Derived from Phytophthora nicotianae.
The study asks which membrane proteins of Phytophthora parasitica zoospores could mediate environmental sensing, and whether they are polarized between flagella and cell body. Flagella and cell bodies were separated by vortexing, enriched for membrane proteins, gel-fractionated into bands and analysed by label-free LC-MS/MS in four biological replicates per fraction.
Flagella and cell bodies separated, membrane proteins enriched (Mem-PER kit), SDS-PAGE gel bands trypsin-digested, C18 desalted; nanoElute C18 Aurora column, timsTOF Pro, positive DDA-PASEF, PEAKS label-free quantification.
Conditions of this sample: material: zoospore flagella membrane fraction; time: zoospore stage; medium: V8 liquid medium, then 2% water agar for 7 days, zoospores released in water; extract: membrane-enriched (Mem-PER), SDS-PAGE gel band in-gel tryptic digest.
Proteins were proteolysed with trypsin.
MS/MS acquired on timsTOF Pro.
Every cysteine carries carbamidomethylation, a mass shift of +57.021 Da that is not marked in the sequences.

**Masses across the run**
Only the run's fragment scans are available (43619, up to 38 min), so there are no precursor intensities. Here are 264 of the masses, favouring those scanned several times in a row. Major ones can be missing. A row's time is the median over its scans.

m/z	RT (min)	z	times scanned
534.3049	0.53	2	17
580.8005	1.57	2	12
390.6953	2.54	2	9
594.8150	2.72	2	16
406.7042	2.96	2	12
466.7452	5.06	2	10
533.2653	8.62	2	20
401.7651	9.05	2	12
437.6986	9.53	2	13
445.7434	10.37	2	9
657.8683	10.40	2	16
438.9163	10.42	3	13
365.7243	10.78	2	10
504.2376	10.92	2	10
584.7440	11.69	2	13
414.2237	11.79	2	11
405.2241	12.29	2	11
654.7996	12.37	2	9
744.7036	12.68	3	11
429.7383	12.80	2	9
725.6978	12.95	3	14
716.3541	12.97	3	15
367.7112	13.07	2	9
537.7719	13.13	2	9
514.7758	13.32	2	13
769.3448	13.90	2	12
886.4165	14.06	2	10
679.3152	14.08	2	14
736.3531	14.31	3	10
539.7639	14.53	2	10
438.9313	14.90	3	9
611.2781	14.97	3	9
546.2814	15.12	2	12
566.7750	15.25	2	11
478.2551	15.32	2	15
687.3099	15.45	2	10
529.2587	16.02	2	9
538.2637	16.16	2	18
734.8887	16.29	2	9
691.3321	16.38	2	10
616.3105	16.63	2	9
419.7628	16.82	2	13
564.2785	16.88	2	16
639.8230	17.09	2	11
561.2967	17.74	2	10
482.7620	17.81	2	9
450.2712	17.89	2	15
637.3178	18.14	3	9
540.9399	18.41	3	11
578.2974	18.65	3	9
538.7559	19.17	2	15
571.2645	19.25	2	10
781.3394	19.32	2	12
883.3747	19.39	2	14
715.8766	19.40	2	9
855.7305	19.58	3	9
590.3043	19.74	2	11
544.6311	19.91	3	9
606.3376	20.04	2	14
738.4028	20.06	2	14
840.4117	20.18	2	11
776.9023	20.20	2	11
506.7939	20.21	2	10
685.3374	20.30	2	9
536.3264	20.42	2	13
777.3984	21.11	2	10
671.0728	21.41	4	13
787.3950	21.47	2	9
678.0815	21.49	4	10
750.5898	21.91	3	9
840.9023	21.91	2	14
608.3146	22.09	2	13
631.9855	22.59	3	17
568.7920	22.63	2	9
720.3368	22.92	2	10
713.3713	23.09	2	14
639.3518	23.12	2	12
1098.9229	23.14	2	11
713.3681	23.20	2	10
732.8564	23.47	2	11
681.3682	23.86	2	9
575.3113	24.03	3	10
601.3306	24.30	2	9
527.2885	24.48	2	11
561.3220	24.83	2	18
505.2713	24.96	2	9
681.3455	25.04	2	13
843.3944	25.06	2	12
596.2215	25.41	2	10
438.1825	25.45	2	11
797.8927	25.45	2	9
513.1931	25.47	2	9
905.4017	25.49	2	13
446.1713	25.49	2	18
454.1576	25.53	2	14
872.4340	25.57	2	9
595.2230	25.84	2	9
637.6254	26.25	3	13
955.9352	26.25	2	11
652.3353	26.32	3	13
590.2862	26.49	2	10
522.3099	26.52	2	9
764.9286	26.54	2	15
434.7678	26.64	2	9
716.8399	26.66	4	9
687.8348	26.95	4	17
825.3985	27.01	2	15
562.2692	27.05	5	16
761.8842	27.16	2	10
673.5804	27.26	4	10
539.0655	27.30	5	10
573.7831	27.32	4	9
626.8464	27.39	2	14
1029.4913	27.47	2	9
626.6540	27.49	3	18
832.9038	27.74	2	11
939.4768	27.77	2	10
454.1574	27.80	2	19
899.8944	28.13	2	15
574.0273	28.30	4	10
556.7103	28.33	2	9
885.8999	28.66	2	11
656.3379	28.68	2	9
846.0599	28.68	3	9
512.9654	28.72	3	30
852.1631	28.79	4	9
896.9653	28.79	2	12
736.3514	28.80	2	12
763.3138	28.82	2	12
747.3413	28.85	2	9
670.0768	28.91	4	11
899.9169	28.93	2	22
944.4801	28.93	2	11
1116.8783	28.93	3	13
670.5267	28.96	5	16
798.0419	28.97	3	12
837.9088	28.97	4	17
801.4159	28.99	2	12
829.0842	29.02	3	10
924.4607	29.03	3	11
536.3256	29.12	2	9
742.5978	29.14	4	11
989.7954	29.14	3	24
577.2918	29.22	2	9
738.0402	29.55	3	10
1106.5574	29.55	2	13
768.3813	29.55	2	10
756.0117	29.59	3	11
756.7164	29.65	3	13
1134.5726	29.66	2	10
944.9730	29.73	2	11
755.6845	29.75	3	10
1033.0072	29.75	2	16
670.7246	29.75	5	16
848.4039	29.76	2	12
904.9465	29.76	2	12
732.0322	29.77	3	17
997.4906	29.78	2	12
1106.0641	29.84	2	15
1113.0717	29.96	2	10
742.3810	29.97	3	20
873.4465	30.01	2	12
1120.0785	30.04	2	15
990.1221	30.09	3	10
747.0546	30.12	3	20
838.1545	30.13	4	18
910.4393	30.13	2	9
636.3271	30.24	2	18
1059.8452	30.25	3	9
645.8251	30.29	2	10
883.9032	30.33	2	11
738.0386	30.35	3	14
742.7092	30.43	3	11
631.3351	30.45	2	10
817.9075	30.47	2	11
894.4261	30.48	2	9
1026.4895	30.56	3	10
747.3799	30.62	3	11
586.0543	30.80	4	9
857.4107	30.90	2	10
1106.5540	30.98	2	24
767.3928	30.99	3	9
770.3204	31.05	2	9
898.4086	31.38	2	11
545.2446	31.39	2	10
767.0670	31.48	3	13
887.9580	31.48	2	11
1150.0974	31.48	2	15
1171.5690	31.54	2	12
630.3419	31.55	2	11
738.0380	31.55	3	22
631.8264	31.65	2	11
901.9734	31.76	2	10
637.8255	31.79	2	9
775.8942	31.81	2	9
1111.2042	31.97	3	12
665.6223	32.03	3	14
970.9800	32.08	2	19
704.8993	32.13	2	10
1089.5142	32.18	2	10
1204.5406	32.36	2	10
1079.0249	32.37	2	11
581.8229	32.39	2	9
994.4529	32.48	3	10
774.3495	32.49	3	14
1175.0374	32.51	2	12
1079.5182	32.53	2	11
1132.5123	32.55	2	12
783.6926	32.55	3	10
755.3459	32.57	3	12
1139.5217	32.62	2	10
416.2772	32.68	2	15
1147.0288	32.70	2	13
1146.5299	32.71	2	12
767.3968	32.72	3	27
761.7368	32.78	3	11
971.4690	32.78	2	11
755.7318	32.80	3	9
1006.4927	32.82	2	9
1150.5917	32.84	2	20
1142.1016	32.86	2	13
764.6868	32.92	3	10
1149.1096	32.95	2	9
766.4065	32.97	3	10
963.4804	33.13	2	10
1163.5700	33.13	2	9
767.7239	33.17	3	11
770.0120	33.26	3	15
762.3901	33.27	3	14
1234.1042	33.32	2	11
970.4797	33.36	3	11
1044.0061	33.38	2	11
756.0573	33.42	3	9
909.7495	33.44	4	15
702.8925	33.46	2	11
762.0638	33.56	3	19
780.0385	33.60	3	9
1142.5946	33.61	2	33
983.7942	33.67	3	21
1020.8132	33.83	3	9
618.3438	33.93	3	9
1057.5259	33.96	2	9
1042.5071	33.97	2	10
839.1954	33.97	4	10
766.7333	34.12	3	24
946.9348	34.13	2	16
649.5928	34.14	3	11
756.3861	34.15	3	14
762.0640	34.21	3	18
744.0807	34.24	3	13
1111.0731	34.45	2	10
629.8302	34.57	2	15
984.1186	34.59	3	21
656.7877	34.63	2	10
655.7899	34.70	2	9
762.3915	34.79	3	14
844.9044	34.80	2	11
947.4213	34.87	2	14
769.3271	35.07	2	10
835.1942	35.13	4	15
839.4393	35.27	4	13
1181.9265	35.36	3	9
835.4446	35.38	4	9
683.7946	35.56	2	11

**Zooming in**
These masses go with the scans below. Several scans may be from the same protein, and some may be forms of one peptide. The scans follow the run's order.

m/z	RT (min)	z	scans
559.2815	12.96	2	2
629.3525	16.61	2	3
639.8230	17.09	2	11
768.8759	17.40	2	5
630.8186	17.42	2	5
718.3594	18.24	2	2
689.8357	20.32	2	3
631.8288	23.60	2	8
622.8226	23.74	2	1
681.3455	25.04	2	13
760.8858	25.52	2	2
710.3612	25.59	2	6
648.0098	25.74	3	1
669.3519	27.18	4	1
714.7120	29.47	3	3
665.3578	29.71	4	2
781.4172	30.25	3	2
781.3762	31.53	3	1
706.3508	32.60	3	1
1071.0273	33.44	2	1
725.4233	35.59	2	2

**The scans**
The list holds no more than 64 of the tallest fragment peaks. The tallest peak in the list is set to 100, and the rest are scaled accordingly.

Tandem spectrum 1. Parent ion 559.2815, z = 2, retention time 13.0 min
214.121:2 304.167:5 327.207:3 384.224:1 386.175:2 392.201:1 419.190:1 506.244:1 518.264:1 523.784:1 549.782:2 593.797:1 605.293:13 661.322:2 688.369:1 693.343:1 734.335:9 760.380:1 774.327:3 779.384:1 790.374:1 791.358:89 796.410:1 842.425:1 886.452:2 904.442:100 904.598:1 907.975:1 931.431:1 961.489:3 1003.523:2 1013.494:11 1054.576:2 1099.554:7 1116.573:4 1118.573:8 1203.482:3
Proposed peptide: NVIGESVDER
Estimated probability: 0.99
Protein: ATP synthase subunit beta (AM587_10013144, W2GK80)
Fragment assignments:
* 214.121 = b2
* 304.167 = y2
* 327.207 = b3
* 384.224 = b4
* 419.190 = y3
* 518.264 = y4
* 605.293 = y5
* 734.335 = y6
* 774.327 = y7-NH3
* 791.358 = y7
* 904.442 = y8
* 1003.523 = y9

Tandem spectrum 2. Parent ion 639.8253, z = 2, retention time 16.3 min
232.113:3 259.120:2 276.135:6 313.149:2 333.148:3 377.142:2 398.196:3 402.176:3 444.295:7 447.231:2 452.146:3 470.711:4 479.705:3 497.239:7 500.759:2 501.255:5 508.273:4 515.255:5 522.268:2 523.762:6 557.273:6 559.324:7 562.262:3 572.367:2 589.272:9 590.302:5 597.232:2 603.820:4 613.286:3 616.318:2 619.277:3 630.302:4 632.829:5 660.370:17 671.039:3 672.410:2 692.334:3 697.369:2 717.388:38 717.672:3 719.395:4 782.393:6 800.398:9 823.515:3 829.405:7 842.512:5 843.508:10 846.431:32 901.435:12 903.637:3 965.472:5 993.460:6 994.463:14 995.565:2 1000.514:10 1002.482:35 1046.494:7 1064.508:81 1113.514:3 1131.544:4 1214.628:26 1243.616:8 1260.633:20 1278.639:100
Proposed peptide: TIAM[Oxidation]EGTDGLVR
Estimated probability: 0.99
Protein: ATP synthase subunit beta (AM587_10013144, W2GK80)
Fragment assignments:
* 444.295 = y4
* 497.239 = y9 2+
* 559.324 = y5
* 562.262 = b5
* 619.277 = b6
* 660.370 = y6
* 717.388 = y7
* 829.405 = y8-NH3
* 846.431 = y8
* 993.460 = y9
* 1000.514 = y10-CH4SO
* 1046.494 = y10-H2O
* 1064.508 = y10
* 1278.639 = precursor

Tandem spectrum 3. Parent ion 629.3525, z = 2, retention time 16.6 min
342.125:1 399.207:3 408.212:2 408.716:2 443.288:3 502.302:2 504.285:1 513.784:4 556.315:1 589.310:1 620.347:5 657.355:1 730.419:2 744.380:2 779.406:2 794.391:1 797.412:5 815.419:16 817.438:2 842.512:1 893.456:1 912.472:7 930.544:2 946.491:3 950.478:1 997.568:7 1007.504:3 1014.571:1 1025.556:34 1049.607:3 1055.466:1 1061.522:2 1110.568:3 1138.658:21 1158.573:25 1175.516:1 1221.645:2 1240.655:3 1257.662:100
Proposed peptide: HAPIHTSAPLLT
Estimated probability: 0.99
Protein: ATP synthase subunit beta (AM587_10013144, W2GK80)
Fragment assignments:
* 399.207 = b8-H2O 2+
* 408.212 = b8 2+
* 443.288 = y4
* 620.347 = precursor-H2O 2+
* 657.355 = b6
* 744.380 = b7
* 797.412 = b8-H2O
* 815.419 = b8
* 912.472 = b9
* 997.568 = a10
* 1025.556 = b10
* 1049.607 = y10

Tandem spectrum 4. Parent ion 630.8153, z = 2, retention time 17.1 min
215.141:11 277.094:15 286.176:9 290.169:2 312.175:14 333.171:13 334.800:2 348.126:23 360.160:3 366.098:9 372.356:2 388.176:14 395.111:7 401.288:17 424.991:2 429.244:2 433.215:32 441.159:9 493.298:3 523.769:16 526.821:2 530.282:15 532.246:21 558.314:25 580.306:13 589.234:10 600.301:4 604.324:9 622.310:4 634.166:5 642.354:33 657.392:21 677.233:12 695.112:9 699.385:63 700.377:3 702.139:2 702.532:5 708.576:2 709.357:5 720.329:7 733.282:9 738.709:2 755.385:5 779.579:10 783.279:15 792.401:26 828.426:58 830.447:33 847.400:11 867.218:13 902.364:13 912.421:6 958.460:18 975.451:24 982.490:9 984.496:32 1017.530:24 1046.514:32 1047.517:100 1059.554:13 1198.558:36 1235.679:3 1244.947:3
Proposed peptide: TIAM[Oxidation]EGTD[Dehydrated]GLVR
Estimated probability: 0.75
Not ruled out: TIAM[Oxidation]EGT[Dehydrated]DGLVR - 0.10
Protein: ATP synthase subunit beta (AM587_10013144, W2GK80)
Fragment assignments, assuming the first:
* 215.141 = b2
* 286.176 = b3
* 348.126 = internal AM[Oxidation]E
* 433.215 = b4
* 622.310 = precursor-NH3 2+
* 642.354 = y6
* 699.385 = y7
* 720.329 = b7
* 828.426 = y8
* 1046.514 = y10

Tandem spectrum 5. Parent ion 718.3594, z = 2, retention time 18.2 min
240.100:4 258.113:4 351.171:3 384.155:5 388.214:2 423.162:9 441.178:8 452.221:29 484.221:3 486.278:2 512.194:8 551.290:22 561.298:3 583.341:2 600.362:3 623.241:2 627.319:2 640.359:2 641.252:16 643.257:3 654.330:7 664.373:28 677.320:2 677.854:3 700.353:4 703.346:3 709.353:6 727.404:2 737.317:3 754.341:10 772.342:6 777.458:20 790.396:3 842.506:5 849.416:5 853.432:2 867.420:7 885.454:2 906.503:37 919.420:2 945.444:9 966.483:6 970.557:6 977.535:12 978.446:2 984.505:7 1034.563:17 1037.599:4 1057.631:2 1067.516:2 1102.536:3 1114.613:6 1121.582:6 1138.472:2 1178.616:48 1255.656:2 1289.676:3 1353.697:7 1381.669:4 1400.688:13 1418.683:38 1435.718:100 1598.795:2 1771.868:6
Proposed peptide: EQGSGAEILVTGM[Oxidation]K
Estimated probability: 0.99
Protein: ATP synthase subunit beta (AM587_10013144, W2GK80)
Fragment assignments:
* 240.100 = b2-H2O
* 258.113 = b2
* 351.171 = y3
* 384.155 = b4-H2O
* 441.178 = b5-H2O
* 452.221 = y4
* 551.290 = y5
* 561.298 = y11 2+
* 641.252 = b7-H2O
* 664.373 = y6
* 709.353 = precursor-H2O 2+
* 754.341 = b8-H2O
* 772.342 = b8
* 777.458 = y7
* 842.506 = y8-CH4SO
* 867.420 = b9-H2O
* 906.503 = y8
* 966.483 = b10-H2O
* 970.557 = y10-CH4SO
* 977.535 = y9
* 984.505 = b10
* 1034.563 = y10
* 1114.613 = y12-CH4SO
* 1121.582 = y11
* 1178.616 = y12
* 1435.718 = precursor

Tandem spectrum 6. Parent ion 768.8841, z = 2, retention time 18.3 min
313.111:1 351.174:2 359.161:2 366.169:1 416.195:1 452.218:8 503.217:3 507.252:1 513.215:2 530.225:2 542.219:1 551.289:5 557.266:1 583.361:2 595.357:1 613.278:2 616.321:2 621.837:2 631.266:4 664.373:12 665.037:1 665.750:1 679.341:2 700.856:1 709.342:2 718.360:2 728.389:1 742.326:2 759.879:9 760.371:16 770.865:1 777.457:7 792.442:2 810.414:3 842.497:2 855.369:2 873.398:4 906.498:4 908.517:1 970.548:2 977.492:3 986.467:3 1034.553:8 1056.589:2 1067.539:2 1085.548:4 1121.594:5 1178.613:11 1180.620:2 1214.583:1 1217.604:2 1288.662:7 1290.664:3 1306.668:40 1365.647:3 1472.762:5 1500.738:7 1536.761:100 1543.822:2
Against scan 5, this peptide measures about 101.05 Da heavier. Shared peaks include scan 5's y4, y5, y6, y7, y8, y10, y11 and y12. Shifted by that mass: that scan's b2 to 359.161 (b3 here), b8 to 873.398 (b9 here), b10 to 1085.548 (b11 here).
Proposed peptide: TEQGSGAEILVTGM[Oxidation]K
Estimated probability: 0.99
Protein: ATP synthase subunit beta (AM587_10013144, W2GK80)
Fragment assignments:
* 351.174 = y3
* 359.161 = b3
* 452.218 = y4
* 503.217 = b5
* 542.219 = b6-H2O
* 551.289 = y5
* 631.266 = b7
* 664.373 = y6
* 718.360 = y14 2+
* 759.879 = precursor-H2O 2+
* 760.371 = precursor-NH3 2+
* 777.457 = y7
* 842.497 = y8-CH4SO
* 873.398 = b9
* 906.498 = y8
* 986.467 = b10
* 1034.553 = y10
* 1067.539 = b11-H2O
* 1085.548 = b11
* 1121.594 = y11
* 1178.613 = y12
* 1288.662 = y13-H2O
* 1306.668 = y13
* 1536.761 = precursor

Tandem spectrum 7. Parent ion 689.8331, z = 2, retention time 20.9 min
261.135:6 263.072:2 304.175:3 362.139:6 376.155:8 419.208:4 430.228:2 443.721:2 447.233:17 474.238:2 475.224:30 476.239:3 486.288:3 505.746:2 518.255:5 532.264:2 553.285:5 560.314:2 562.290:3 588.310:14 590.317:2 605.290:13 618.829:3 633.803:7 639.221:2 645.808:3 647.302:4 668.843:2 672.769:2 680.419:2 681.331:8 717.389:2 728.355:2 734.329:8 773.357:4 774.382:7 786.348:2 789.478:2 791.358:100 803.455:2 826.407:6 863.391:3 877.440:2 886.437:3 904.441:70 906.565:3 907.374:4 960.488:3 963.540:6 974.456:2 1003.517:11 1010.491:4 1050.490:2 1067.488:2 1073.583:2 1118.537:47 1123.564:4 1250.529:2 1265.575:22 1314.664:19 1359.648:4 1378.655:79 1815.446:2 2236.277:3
Against scan 1, this peptide measures about 261.10 Da heavier. Recurring here: scan 1's y4, y5, y6, y7, y8 and y9. Shifted by that mass: scan 1's b2 to 475.224 (b4 here), b3 to 588.310 (b5 here).
Proposed peptide: IM[Oxidation]N[Deamidated]VIGESVDER
Estimated probability: 0.99
Protein: ATP synthase subunit beta (AM587_10013144, W2GK80)
Fragment assignments:
* 263.072 = internal M[Oxidation]N[Deamidated]
* 362.139 = internal M[Oxidation]N[Deamidated]V
* 376.155 = b3
* 443.721 = y8-H2O 2+
* 475.224 = b4
* 518.255 = y4
* 560.314 = a5
* 588.310 = b5
* 605.290 = y5
* 734.329 = y6
* 773.357 = y7-H2O
* 774.382 = b7
* 791.358 = y7
* 886.437 = y8-H2O
* 904.441 = y8
* 960.488 = b9
* 1003.517 = y9
* 1118.537 = y10
* 1265.575 = y11
* 1378.655 = precursor

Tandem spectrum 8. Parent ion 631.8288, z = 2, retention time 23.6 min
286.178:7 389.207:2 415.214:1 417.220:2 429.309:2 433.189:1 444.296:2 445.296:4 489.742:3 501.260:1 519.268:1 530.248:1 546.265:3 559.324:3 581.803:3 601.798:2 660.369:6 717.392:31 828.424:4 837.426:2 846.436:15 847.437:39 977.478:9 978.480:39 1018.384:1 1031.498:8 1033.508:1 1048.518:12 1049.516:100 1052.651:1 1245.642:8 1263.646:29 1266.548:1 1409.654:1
Relative to scan 2, this peptide measures about 15.99 Da lighter. Recurring here: that scan's y4, y5, y6, y7 and y8. Shifted by that mass: that scan's b5 to 546.265, y9 to 977.478, y10 to 1048.518.
Proposed peptide: TIAMEGTDGLVR
Estimated probability: 0.99
Protein: ATP synthase subunit beta (AM587_10013144, W2GK80)
Fragment assignments:
* 286.178 = b3
* 415.214 = y8-NH3 2+
* 417.220 = b4
* 444.296 = y4
* 546.265 = b5
* 559.324 = y5
* 660.369 = y6
* 717.392 = y7
* 828.424 = y8-H2O
* 846.436 = y8
* 977.478 = y9
* 1031.498 = y10-NH3
* 1048.518 = y10

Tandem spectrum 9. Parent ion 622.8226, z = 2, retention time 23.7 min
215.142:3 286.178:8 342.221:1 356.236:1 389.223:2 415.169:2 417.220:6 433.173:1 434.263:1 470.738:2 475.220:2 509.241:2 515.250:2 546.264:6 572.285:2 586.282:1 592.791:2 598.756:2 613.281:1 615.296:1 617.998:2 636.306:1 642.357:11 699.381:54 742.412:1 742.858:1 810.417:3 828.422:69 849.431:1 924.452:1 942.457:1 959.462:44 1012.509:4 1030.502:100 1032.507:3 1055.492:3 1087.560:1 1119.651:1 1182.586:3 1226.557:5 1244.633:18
Relative to scan 8, the neutral mass is about 18.01 Da lighter. The peaks in common include that scan's b3, b4 and b5. Moved by the same mass: scan 8's y6 to 642.357, y7 to 699.381, y8 to 828.422, y9 to 959.462, y10 to 1030.502.
Proposed peptide: TIAMEGTD[Dehydrated]GLVR
Estimated probability: 0.50
Not ruled out: TIAMEGT[Dehydrated]DGLVR - 0.35
Protein: ATP synthase subunit beta (AM587_10013144, W2GK80)
Fragment assignments, assuming the first:
* 215.142 = b2
* 286.178 = b3
* 389.223 = a4
* 417.220 = b4
* 546.264 = b5
* 572.285 = y11 2+
* 642.357 = y6
* 699.381 = y7
* 810.417 = y8-H2O
* 828.422 = y8
* 959.462 = y9
* 1030.502 = y10
* 1244.633 = precursor

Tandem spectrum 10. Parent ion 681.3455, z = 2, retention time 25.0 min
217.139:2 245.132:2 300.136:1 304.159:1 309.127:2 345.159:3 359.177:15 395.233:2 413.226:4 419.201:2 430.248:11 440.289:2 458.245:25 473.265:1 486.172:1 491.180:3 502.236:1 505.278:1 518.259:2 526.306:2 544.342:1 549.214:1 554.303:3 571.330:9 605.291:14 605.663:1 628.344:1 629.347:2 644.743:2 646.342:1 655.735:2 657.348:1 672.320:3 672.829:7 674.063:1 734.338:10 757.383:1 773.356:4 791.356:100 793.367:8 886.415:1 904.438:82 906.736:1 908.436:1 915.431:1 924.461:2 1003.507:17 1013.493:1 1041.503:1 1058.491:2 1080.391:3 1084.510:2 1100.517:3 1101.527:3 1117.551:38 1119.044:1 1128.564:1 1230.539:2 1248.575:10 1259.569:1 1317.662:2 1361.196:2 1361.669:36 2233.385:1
Compared with scan 1, the neutral mass is about 244.13 Da heavier. Recurring here: that scan's y2, y4, y5, y6, y7, y8 and y9. Moved by the same mass: that scan's b2 to 458.245 (b4 here), b3 to 571.330 (b5 here), b4 to 628.344 (b6 here).
Proposed peptide: IMNVIGESVDER
Estimated probability: 0.99
Protein: ATP synthase subunit beta (AM587_10013144, W2GK80)
Fragment assignments:
* 217.139 = a2
* 245.132 = b2
* 304.159 = y2
* 345.159 = internal MNV
* 359.177 = b3
* 430.248 = a4
* 458.245 = b4
* 518.259 = y4
* 554.303 = b5-NH3
* 571.330 = b5
* 605.291 = y5
* 628.344 = b6
* 672.829 = precursor-NH3 2+
* 734.338 = y6
* 791.356 = y7
* 904.438 = y8
* 1003.507 = y9
* 1041.503 = b10-NH3
* 1100.517 = y10-NH3
* 1101.527 = y10-NH3 13C
* 1117.551 = y10
* 1361.669 = precursor

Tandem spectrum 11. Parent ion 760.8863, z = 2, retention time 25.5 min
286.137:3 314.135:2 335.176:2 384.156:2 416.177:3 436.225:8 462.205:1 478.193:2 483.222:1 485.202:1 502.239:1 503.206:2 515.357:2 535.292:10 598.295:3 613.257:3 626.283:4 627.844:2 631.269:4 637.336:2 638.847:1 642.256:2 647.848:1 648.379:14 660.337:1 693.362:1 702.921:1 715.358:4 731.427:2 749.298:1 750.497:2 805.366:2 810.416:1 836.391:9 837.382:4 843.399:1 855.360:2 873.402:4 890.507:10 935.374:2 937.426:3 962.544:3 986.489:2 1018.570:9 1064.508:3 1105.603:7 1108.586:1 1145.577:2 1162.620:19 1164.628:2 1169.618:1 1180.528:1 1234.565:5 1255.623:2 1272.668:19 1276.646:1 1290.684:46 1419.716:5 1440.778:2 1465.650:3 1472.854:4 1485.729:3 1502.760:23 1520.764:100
Against scan 6, the neutral mass is about 16.00 Da lighter. Shared peaks include scan 6's b5, b7, b9 and b10. Shifted by that mass: scan 6's y3 to 335.176, y4 to 436.225, y5 to 535.292, y6 to 648.379, y8 to 890.507.
Proposed peptide: TEQGSGAEILVTGMK
Estimated probability: 0.99
Protein: ATP synthase subunit beta (AM587_10013144, W2GK80)
Fragment assignments:
* 335.176 = y3
* 416.177 = b4
* 436.225 = y4
* 485.202 = b5-H2O
* 503.206 = b5
* 535.292 = y5
* 613.257 = b7-H2O
* 631.269 = b7
* 637.336 = y13-NH3 2+
* 648.379 = y6
* 873.402 = b9
* 890.507 = y8
* 986.489 = b10
* 1018.570 = y10
* 1105.603 = y11
* 1145.577 = y12-NH3
* 1162.620 = y12
* 1272.668 = y13-H2O
* 1290.684 = y13
* 1419.716 = y14
* 1520.764 = precursor

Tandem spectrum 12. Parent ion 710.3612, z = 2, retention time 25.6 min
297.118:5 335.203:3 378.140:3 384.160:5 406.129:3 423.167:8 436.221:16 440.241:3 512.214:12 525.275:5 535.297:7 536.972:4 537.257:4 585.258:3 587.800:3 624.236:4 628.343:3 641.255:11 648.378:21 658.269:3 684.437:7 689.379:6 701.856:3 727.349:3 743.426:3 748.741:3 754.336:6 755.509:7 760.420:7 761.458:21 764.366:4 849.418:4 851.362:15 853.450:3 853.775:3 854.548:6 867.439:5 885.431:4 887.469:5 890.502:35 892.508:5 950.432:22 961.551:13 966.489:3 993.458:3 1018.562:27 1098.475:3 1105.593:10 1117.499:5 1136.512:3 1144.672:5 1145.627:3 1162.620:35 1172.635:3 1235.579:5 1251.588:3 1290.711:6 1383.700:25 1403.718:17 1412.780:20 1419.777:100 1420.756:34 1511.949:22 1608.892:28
Against scan 5, the neutral mass is about 16.00 Da lighter. Moved by the same mass: that scan's y4 to 436.221, y5 to 535.297, y6 to 648.378, y7 to 761.458, y8 to 890.502.
Proposed peptide: EQGSGAEILVTGMK
Estimated probability: 0.99
Protein: ATP synthase subunit beta (AM587_10013144, W2GK80)
Fragment assignments:
* 297.118 = b3-H2O
* 436.221 = y4
* 512.214 = b6-H2O
* 535.297 = y5
* 641.255 = b7-H2O
* 648.378 = y6
* 701.856 = precursor-NH3 2+
* 754.336 = b8-H2O
* 761.458 = y7
* 885.431 = b9
* 890.502 = y8
* 961.551 = y9
* 966.489 = b10-H2O
* 1018.562 = y10
* 1105.593 = y11
* 1162.620 = y12

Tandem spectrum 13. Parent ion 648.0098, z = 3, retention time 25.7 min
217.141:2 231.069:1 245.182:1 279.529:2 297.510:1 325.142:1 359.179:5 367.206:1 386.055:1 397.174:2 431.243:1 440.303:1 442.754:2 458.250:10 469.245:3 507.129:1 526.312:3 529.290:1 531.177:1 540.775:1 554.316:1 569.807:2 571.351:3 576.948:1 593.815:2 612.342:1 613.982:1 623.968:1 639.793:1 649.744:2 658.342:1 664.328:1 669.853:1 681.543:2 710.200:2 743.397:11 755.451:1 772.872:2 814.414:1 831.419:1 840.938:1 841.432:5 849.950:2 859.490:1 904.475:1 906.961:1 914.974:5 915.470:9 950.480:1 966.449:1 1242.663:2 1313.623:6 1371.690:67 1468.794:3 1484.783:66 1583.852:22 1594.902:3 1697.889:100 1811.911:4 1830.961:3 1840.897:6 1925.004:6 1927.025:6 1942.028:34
Relative to scan 10, the neutral mass is about 580.33 Da heavier. Recurring here: that scan's b3 and b4. Shifted by that mass: that scan's y7 to 1371.690 (y13 here), y8 to 1484.783 (y14 here), y9 to 1583.852 (y15 here), y10 to 1697.889 (y16 here).
Proposed peptide: IMNVIGESVDERGPINAK
Estimated probability: 0.90
Protein: ATP synthase subunit beta (AM587_10013144, W2GK80)
Fragment assignments:
* 217.141 = a2
* 359.179 = b3
* 442.754 = y8 2+
* 458.250 = b4
* 554.316 = b5-NH3
* 755.451 = y7
* 840.938 = y16-NH3 2+
* 914.974 = y17 2+
* 915.470 = y17 2+ 13C
* 1371.690 = y13
* 1484.783 = y14
* 1583.852 = y15
* 1697.889 = y16
* 1811.911 = y17-NH3
* 1942.028 = precursor

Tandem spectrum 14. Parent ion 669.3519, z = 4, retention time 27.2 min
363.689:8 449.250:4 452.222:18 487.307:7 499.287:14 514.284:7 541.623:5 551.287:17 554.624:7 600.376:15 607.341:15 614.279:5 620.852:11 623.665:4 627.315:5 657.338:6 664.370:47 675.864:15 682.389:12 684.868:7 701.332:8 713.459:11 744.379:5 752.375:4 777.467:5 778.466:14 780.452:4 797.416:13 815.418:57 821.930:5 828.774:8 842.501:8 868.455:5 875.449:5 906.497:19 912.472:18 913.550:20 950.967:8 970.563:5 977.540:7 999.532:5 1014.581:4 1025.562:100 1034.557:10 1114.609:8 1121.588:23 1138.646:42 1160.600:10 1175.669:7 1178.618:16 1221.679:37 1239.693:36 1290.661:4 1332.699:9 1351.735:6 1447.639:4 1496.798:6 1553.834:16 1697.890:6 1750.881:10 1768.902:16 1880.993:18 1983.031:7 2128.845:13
Compared with scan 6, this peptide measures about 1137.62 Da heavier. The peaks in common include scan 6's y4, y5, y6, y7, y8, y10, y11 and y12. Moved by the same mass: that scan's b3 to 1496.798 (b14 here), b7 to 1768.902 (b18 here).
Proposed peptide: HAPIHTSAPLLTEQGSGAEILVTGM[Oxidation]K
Estimated probability: 0.99
Protein: ATP synthase subunit beta (AM587_10013144, W2GK80)
Fragment assignments:
* 363.689 = b7-H2O 2+
* 449.250 = internal PIHT
* 452.222 = y4
* 551.287 = y5
* 600.376 = y6-CH4SO
* 657.338 = b6
* 664.370 = y6
* 675.864 = b13-H2O 2+
* 684.868 = b13 2+
* 713.459 = y7-CH4SO
* 744.379 = b7
* 777.467 = y7
* 797.416 = b8-H2O
* 815.418 = b8
* 842.501 = y8-CH4SO
* 906.497 = y8
* 912.472 = b9
* 970.563 = y10-CH4SO
* 977.540 = y9
* 1025.562 = b10
* 1034.557 = y10
* 1114.609 = y12-CH4SO
* 1121.588 = y11
* 1138.646 = b11
* 1160.600 = y12-H2O
* 1178.618 = y12
* 1221.679 = b12-H2O
* 1239.693 = b12
* 1496.798 = b14
* 1553.834 = b15
* 1697.890 = b17
* 1750.881 = b18-H2O
* 1768.902 = b18

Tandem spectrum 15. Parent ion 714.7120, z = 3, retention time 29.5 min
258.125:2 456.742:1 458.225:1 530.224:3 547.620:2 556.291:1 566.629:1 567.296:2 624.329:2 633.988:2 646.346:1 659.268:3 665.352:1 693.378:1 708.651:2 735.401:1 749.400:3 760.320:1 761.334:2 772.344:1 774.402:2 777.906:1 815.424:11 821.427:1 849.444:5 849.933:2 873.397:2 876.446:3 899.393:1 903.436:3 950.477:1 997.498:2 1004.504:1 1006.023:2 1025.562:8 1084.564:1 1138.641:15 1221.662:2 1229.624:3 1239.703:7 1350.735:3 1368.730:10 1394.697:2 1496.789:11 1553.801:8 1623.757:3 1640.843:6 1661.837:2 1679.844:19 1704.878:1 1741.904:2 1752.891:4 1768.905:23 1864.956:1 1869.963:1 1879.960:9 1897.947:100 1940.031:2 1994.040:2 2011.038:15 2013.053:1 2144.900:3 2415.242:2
Compared with scan 14, this peptide measures about 532.26 Da lighter. The peaks in common include scan 14's b8, b10, b11, b12, b14, b15 and b18. Shifted by that mass: that scan's y12 to 646.346 (y7 here).
Proposed peptide: HAPIHTSAPLLTEQGSGAEIL
Estimated probability: 0.99
Protein: ATP synthase subunit beta (AM587_10013144, W2GK80)
Fragment assignments:
* 456.742 = b9 2+
* 556.291 = b5
* 646.346 = y7
* 774.402 = y8
* 815.424 = b8
* 849.444 = b17 2+
* 876.446 = b18-NH3 2+
* 903.436 = y9
* 997.498 = b20-NH3 2+
* 1004.504 = y10
* 1006.023 = b20 2+
* 1025.562 = b10
* 1138.641 = b11
* 1221.662 = b12-H2O
* 1239.703 = b12
* 1350.735 = b13-H2O
* 1368.730 = b13
* 1496.789 = b14
* 1553.801 = b15
* 1640.843 = b16
* 1679.844 = b17-H2O
* 1768.905 = b18
* 1869.963 = a19
* 1879.960 = b19-H2O
* 1897.947 = b19
* 2011.038 = b20

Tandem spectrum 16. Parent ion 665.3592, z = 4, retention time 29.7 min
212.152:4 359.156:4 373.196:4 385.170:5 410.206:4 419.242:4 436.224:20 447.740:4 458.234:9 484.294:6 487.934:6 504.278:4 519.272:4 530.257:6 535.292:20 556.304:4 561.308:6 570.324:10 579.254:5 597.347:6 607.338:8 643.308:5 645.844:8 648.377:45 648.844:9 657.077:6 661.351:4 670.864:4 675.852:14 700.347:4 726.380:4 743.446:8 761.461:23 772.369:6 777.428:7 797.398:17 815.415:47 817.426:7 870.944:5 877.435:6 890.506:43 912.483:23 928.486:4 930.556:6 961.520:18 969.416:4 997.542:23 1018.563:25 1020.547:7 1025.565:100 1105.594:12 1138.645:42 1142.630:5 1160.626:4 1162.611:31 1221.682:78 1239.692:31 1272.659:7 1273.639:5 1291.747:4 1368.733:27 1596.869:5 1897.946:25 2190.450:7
Relative to scan 14, this peptide measures about 15.97 Da lighter. The peaks in common include scan 14's b8, b9, b10, b11 and b12. Moved by the same mass: scan 14's y8 to 890.506, y10 to 1018.563, y11 to 1105.594.
Proposed peptide: HAPIHTSAPLLTEQGSGAEILVTGMK
Estimated probability: 0.99
Protein: ATP synthase subunit beta (AM587_10013144, W2GK80)
Fragment assignments:
* 359.156 = internal TEQ
* 419.242 = b4
* 436.224 = y4
* 447.740 = b9-H2O 2+
* 504.278 = b10-H2O 2+
* 535.292 = y5
* 556.304 = b5
* 645.844 = y13 2+
* 648.377 = y6
* 726.380 = b7-H2O
* 743.446 = y7-H2O
* 761.461 = y7
* 797.398 = b8-H2O
* 815.415 = b8
* 817.426 = y16 2+
* 890.506 = y8
* 912.483 = b9
* 1018.563 = y10
* 1025.565 = b10
* 1105.594 = y11
* 1138.645 = b11
* 1162.611 = y12
* 1221.682 = b12-H2O
* 1239.692 = b12
* 1272.659 = y13-H2O
* 1273.639 = y13-NH3
* 1368.733 = b13
* 1897.946 = b19

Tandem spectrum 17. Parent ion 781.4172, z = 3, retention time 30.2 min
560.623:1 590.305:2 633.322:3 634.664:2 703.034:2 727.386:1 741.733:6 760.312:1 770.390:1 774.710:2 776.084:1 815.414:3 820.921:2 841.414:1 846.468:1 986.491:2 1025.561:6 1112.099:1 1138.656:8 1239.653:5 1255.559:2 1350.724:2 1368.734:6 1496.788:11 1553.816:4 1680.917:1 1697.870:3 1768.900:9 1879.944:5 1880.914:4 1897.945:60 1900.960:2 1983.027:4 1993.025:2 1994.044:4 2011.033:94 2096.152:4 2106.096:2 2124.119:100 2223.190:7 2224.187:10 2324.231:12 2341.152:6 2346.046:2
Against scan 15, this peptide measures about 200.12 Da heavier. The peaks in common include that scan's b10, b11, b13, b14, b15, b18, b19 and b20. Moved by the same mass: that scan's y7 to 846.468 (y9 here).
Proposed peptide: HAPIHTSAPLLTEQGSGAEILVT
Estimated probability: 0.99
Protein: ATP synthase subunit beta (AM587_10013144, W2GK80)
Fragment assignments:
* 815.414 = b8
* 820.921 = b16 2+
* 846.468 = y9
* 1025.561 = b10
* 1112.099 = b22 2+
* 1138.656 = b11
* 1350.724 = b13-H2O
* 1368.734 = b13
* 1496.788 = b14
* 1553.816 = b15
* 1697.870 = b17
* 1768.900 = b18
* 1879.944 = b19-H2O
* 1880.914 = b19-NH3
* 1897.945 = b19
* 1983.027 = a20
* 1993.025 = b20-H2O
* 1994.044 = b20-H2O 13C
* 2011.033 = b20
* 2106.096 = b21-H2O
* 2124.119 = b21
* 2223.190 = b22
* 2224.187 = b22 13C

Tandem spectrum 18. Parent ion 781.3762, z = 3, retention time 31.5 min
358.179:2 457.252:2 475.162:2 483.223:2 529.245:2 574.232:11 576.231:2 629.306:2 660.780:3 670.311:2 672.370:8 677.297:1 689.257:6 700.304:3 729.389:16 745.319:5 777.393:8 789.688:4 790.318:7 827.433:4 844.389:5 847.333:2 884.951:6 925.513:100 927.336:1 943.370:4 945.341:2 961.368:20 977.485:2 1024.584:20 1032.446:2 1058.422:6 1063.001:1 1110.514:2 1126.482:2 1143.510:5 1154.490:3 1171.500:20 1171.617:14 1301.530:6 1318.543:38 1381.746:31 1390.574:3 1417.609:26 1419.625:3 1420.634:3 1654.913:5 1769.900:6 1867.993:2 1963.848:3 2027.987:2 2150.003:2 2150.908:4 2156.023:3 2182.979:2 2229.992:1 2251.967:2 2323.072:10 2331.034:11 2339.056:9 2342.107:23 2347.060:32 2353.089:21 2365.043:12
Proposed peptide: GQECVDTGNPIM[Oxidation]VPVGPETLGR
Estimated probability: 0.99
Protein: ATP synthase subunit beta (AM587_10013144, W2GK80)
Fragment assignments:
* 358.179 = internal PIM[Oxidation]
* 457.252 = internal PIM[Oxidation]V
* 475.162 = b4
* 574.232 = b5
* 672.370 = y6
* 689.257 = b6
* 729.389 = y7
* 827.433 = y16 2+
* 847.333 = b8
* 884.951 = y17 2+
* 925.513 = y9
* 943.370 = b9-H2O
* 961.368 = b9
* 1024.584 = y10
* 1058.422 = b10
* 1143.510 = a11
* 1154.490 = b11-NH3
* 1171.500 = b11
* 1171.617 = y11
* 1301.530 = b12-NH3
* 1318.543 = b12
* 1381.746 = y13
* 1417.609 = b13
* 2027.987 = y19
* 2150.003 = b21-H2O
* 2342.107 = precursor

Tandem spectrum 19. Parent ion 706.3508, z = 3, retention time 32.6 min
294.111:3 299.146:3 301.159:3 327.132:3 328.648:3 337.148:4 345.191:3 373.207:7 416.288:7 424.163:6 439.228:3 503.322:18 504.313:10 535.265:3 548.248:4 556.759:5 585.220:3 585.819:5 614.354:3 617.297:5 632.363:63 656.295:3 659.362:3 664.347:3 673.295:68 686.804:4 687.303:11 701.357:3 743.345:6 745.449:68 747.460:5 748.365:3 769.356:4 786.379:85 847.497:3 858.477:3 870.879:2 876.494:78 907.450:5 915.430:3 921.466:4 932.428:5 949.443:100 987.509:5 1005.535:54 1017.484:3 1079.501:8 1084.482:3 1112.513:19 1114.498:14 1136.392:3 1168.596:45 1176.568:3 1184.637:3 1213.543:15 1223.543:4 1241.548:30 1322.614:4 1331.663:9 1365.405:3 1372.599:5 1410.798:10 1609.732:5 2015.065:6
Proposed peptide: TREGNDLYYEMIESGVIK
Estimated probability: 0.99
Protein: ATP synthase subunit beta (AM587_10013144, W2GK80)
Fragment assignments:
* 337.148 = b6 2+
* 416.288 = y4
* 503.322 = y5
* 548.248 = b9-NH3 2+
* 556.759 = b9 2+
* 614.354 = y6-H2O
* 632.363 = y6
* 673.295 = b6
* 686.804 = b11 2+
* 743.345 = b12 2+
* 745.449 = y7
* 769.356 = b7-NH3
* 786.379 = b7
* 858.477 = y8-H2O
* 870.879 = b15-H2O 2+
* 876.494 = y8
* 932.428 = b8-NH3
* 949.443 = b8
* 987.509 = y9-H2O
* 1005.535 = y9
* 1112.513 = b9
* 1168.596 = y10
* 1223.543 = b10-H2O
* 1241.548 = b10
* 1331.663 = y11
* 1372.599 = b11

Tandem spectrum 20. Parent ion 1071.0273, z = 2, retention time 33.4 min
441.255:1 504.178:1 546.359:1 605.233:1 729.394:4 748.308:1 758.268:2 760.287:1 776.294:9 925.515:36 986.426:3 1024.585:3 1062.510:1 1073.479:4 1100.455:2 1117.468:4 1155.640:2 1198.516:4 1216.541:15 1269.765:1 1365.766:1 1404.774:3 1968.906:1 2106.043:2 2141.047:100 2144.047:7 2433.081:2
Compared with scan 18, the neutral mass is about 201.07 Da lighter. The peaks in common include scan 18's y7, y9 and y10. Moved by the same mass: scan 18's b12 to 1117.468 (b10 here), b13 to 1216.541 (b11 here).
Proposed peptide: ECVDTGNPIMVPVGPETLGR
Estimated probability: 0.90
Protein: ATP synthase subunit beta (AM587_10013144, W2GK80)
Fragment assignments:
* 441.255 = internal PIMV
* 504.178 = b4
* 605.233 = b5
* 729.394 = y7
* 776.294 = b7
* 925.515 = y9
* 986.426 = b9
* 1024.585 = y10
* 1062.510 = precursor-NH3 2+
* 1100.455 = b10-NH3
* 1117.468 = b10
* 1216.541 = b11
* 1365.766 = y13
* 2141.047 = precursor

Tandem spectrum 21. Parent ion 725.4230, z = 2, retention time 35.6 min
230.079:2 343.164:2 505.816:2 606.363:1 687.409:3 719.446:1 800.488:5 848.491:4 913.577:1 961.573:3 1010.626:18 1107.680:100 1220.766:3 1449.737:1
Proposed peptide: DNLPPILNALEIK
Estimated probability: 0.99
Protein: ATP synthase subunit beta (AM587_10013144, W2GK80)
Fragment assignments:
* 230.079 = b2
* 343.164 = b3
* 505.816 = y9 2+
* 606.363 = internal PPILNA
* 687.409 = y6
* 800.488 = y7
* 913.577 = y8
* 1010.626 = y9
* 1107.680 = y10
* 1220.766 = y11

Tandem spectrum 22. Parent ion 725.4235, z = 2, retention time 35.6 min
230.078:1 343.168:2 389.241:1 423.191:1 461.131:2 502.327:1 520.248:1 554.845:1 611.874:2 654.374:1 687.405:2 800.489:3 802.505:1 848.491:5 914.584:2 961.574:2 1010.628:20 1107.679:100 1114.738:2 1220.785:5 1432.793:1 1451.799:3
The same precursor as scan 21 and at about the same time. Recurring here: scan 21's b2, b3, y6, y7, y9 and y10.
Proposed peptide: DNLPPILNALEIK
Estimated probability: 0.99
Protein: ATP synthase subunit beta (AM587_10013144, W2GK80)
Fragment assignments:
* 230.078 = b2
* 343.168 = b3
* 389.241 = y3
* 423.191 = b4-NH3
* 502.327 = y4
* 520.248 = b5-NH3
* 687.405 = y6
* 800.489 = y7
* 1010.628 = y9
* 1107.679 = y10

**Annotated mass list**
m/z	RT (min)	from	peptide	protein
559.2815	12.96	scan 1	NVIGESVDER	ATP synthase subunit beta (W2GK80)
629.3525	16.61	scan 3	HAPIHTSAPLLT	ATP synthase subunit beta (W2GK80)
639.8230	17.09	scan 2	TIAM[Oxidation]EGTDGLVR	ATP synthase subunit beta (W2GK80)
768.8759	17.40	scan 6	TEQGSGAEILVTGM[Oxidation]K	ATP synthase subunit beta (W2GK80)
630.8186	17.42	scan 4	TIAM[Oxidation]EGTD[Dehydrated]GLVR (site uncertain)	ATP synthase subunit beta (W2GK80)
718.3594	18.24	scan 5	EQGSGAEILVTGM[Oxidation]K	ATP synthase subunit beta (W2GK80)
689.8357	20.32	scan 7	IM[Oxidation]N[Deamidated]VIGESVDER	ATP synthase subunit beta (W2GK80)
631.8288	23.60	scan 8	TIAMEGTDGLVR	ATP synthase subunit beta (W2GK80)
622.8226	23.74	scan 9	TIAMEGTD[Dehydrated]GLVR (site uncertain)	ATP synthase subunit beta (W2GK80)
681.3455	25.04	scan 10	IMNVIGESVDER	ATP synthase subunit beta (W2GK80)
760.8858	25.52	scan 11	TEQGSGAEILVTGMK	ATP synthase subunit beta (W2GK80)
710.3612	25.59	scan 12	EQGSGAEILVTGMK	ATP synthase subunit beta (W2GK80)
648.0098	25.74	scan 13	IMNVIGESVDERGPINAK	ATP synthase subunit beta (W2GK80)
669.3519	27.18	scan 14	HAPIHTSAPLLTEQGSGAEILVTGM[Oxidation]K	ATP synthase subunit beta (W2GK80)
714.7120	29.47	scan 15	HAPIHTSAPLLTEQGSGAEIL	ATP synthase subunit beta (W2GK80)
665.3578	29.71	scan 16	HAPIHTSAPLLTEQGSGAEILVTGMK	ATP synthase subunit beta (W2GK80)
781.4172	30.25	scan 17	HAPIHTSAPLLTEQGSGAEILVT	ATP synthase subunit beta (W2GK80)
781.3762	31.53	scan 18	GQECVDTGNPIM[Oxidation]VPVGPETLGR	ATP synthase subunit beta (W2GK80)
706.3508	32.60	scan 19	TREGNDLYYEMIESGVIK	ATP synthase subunit beta (W2GK80)
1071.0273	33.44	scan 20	ECVDTGNPIMVPVGPETLGR	ATP synthase subunit beta (W2GK80)
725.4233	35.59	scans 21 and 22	DNLPPILNALEIK	ATP synthase subunit beta (W2GK80)

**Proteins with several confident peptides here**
- Scans 1, 2, 3, 4, 5, 6, 7, 8, 9, 10, 11, 12, 13, 14, 15, 16, 17, 18, 19, 20, 21 and 22: 14 peptides of ATP synthase subunit beta (AM587_10013144, W2GK80). These scans cover residues 44-56, 78-129, 131-156 and 208-225 of its 501 residues.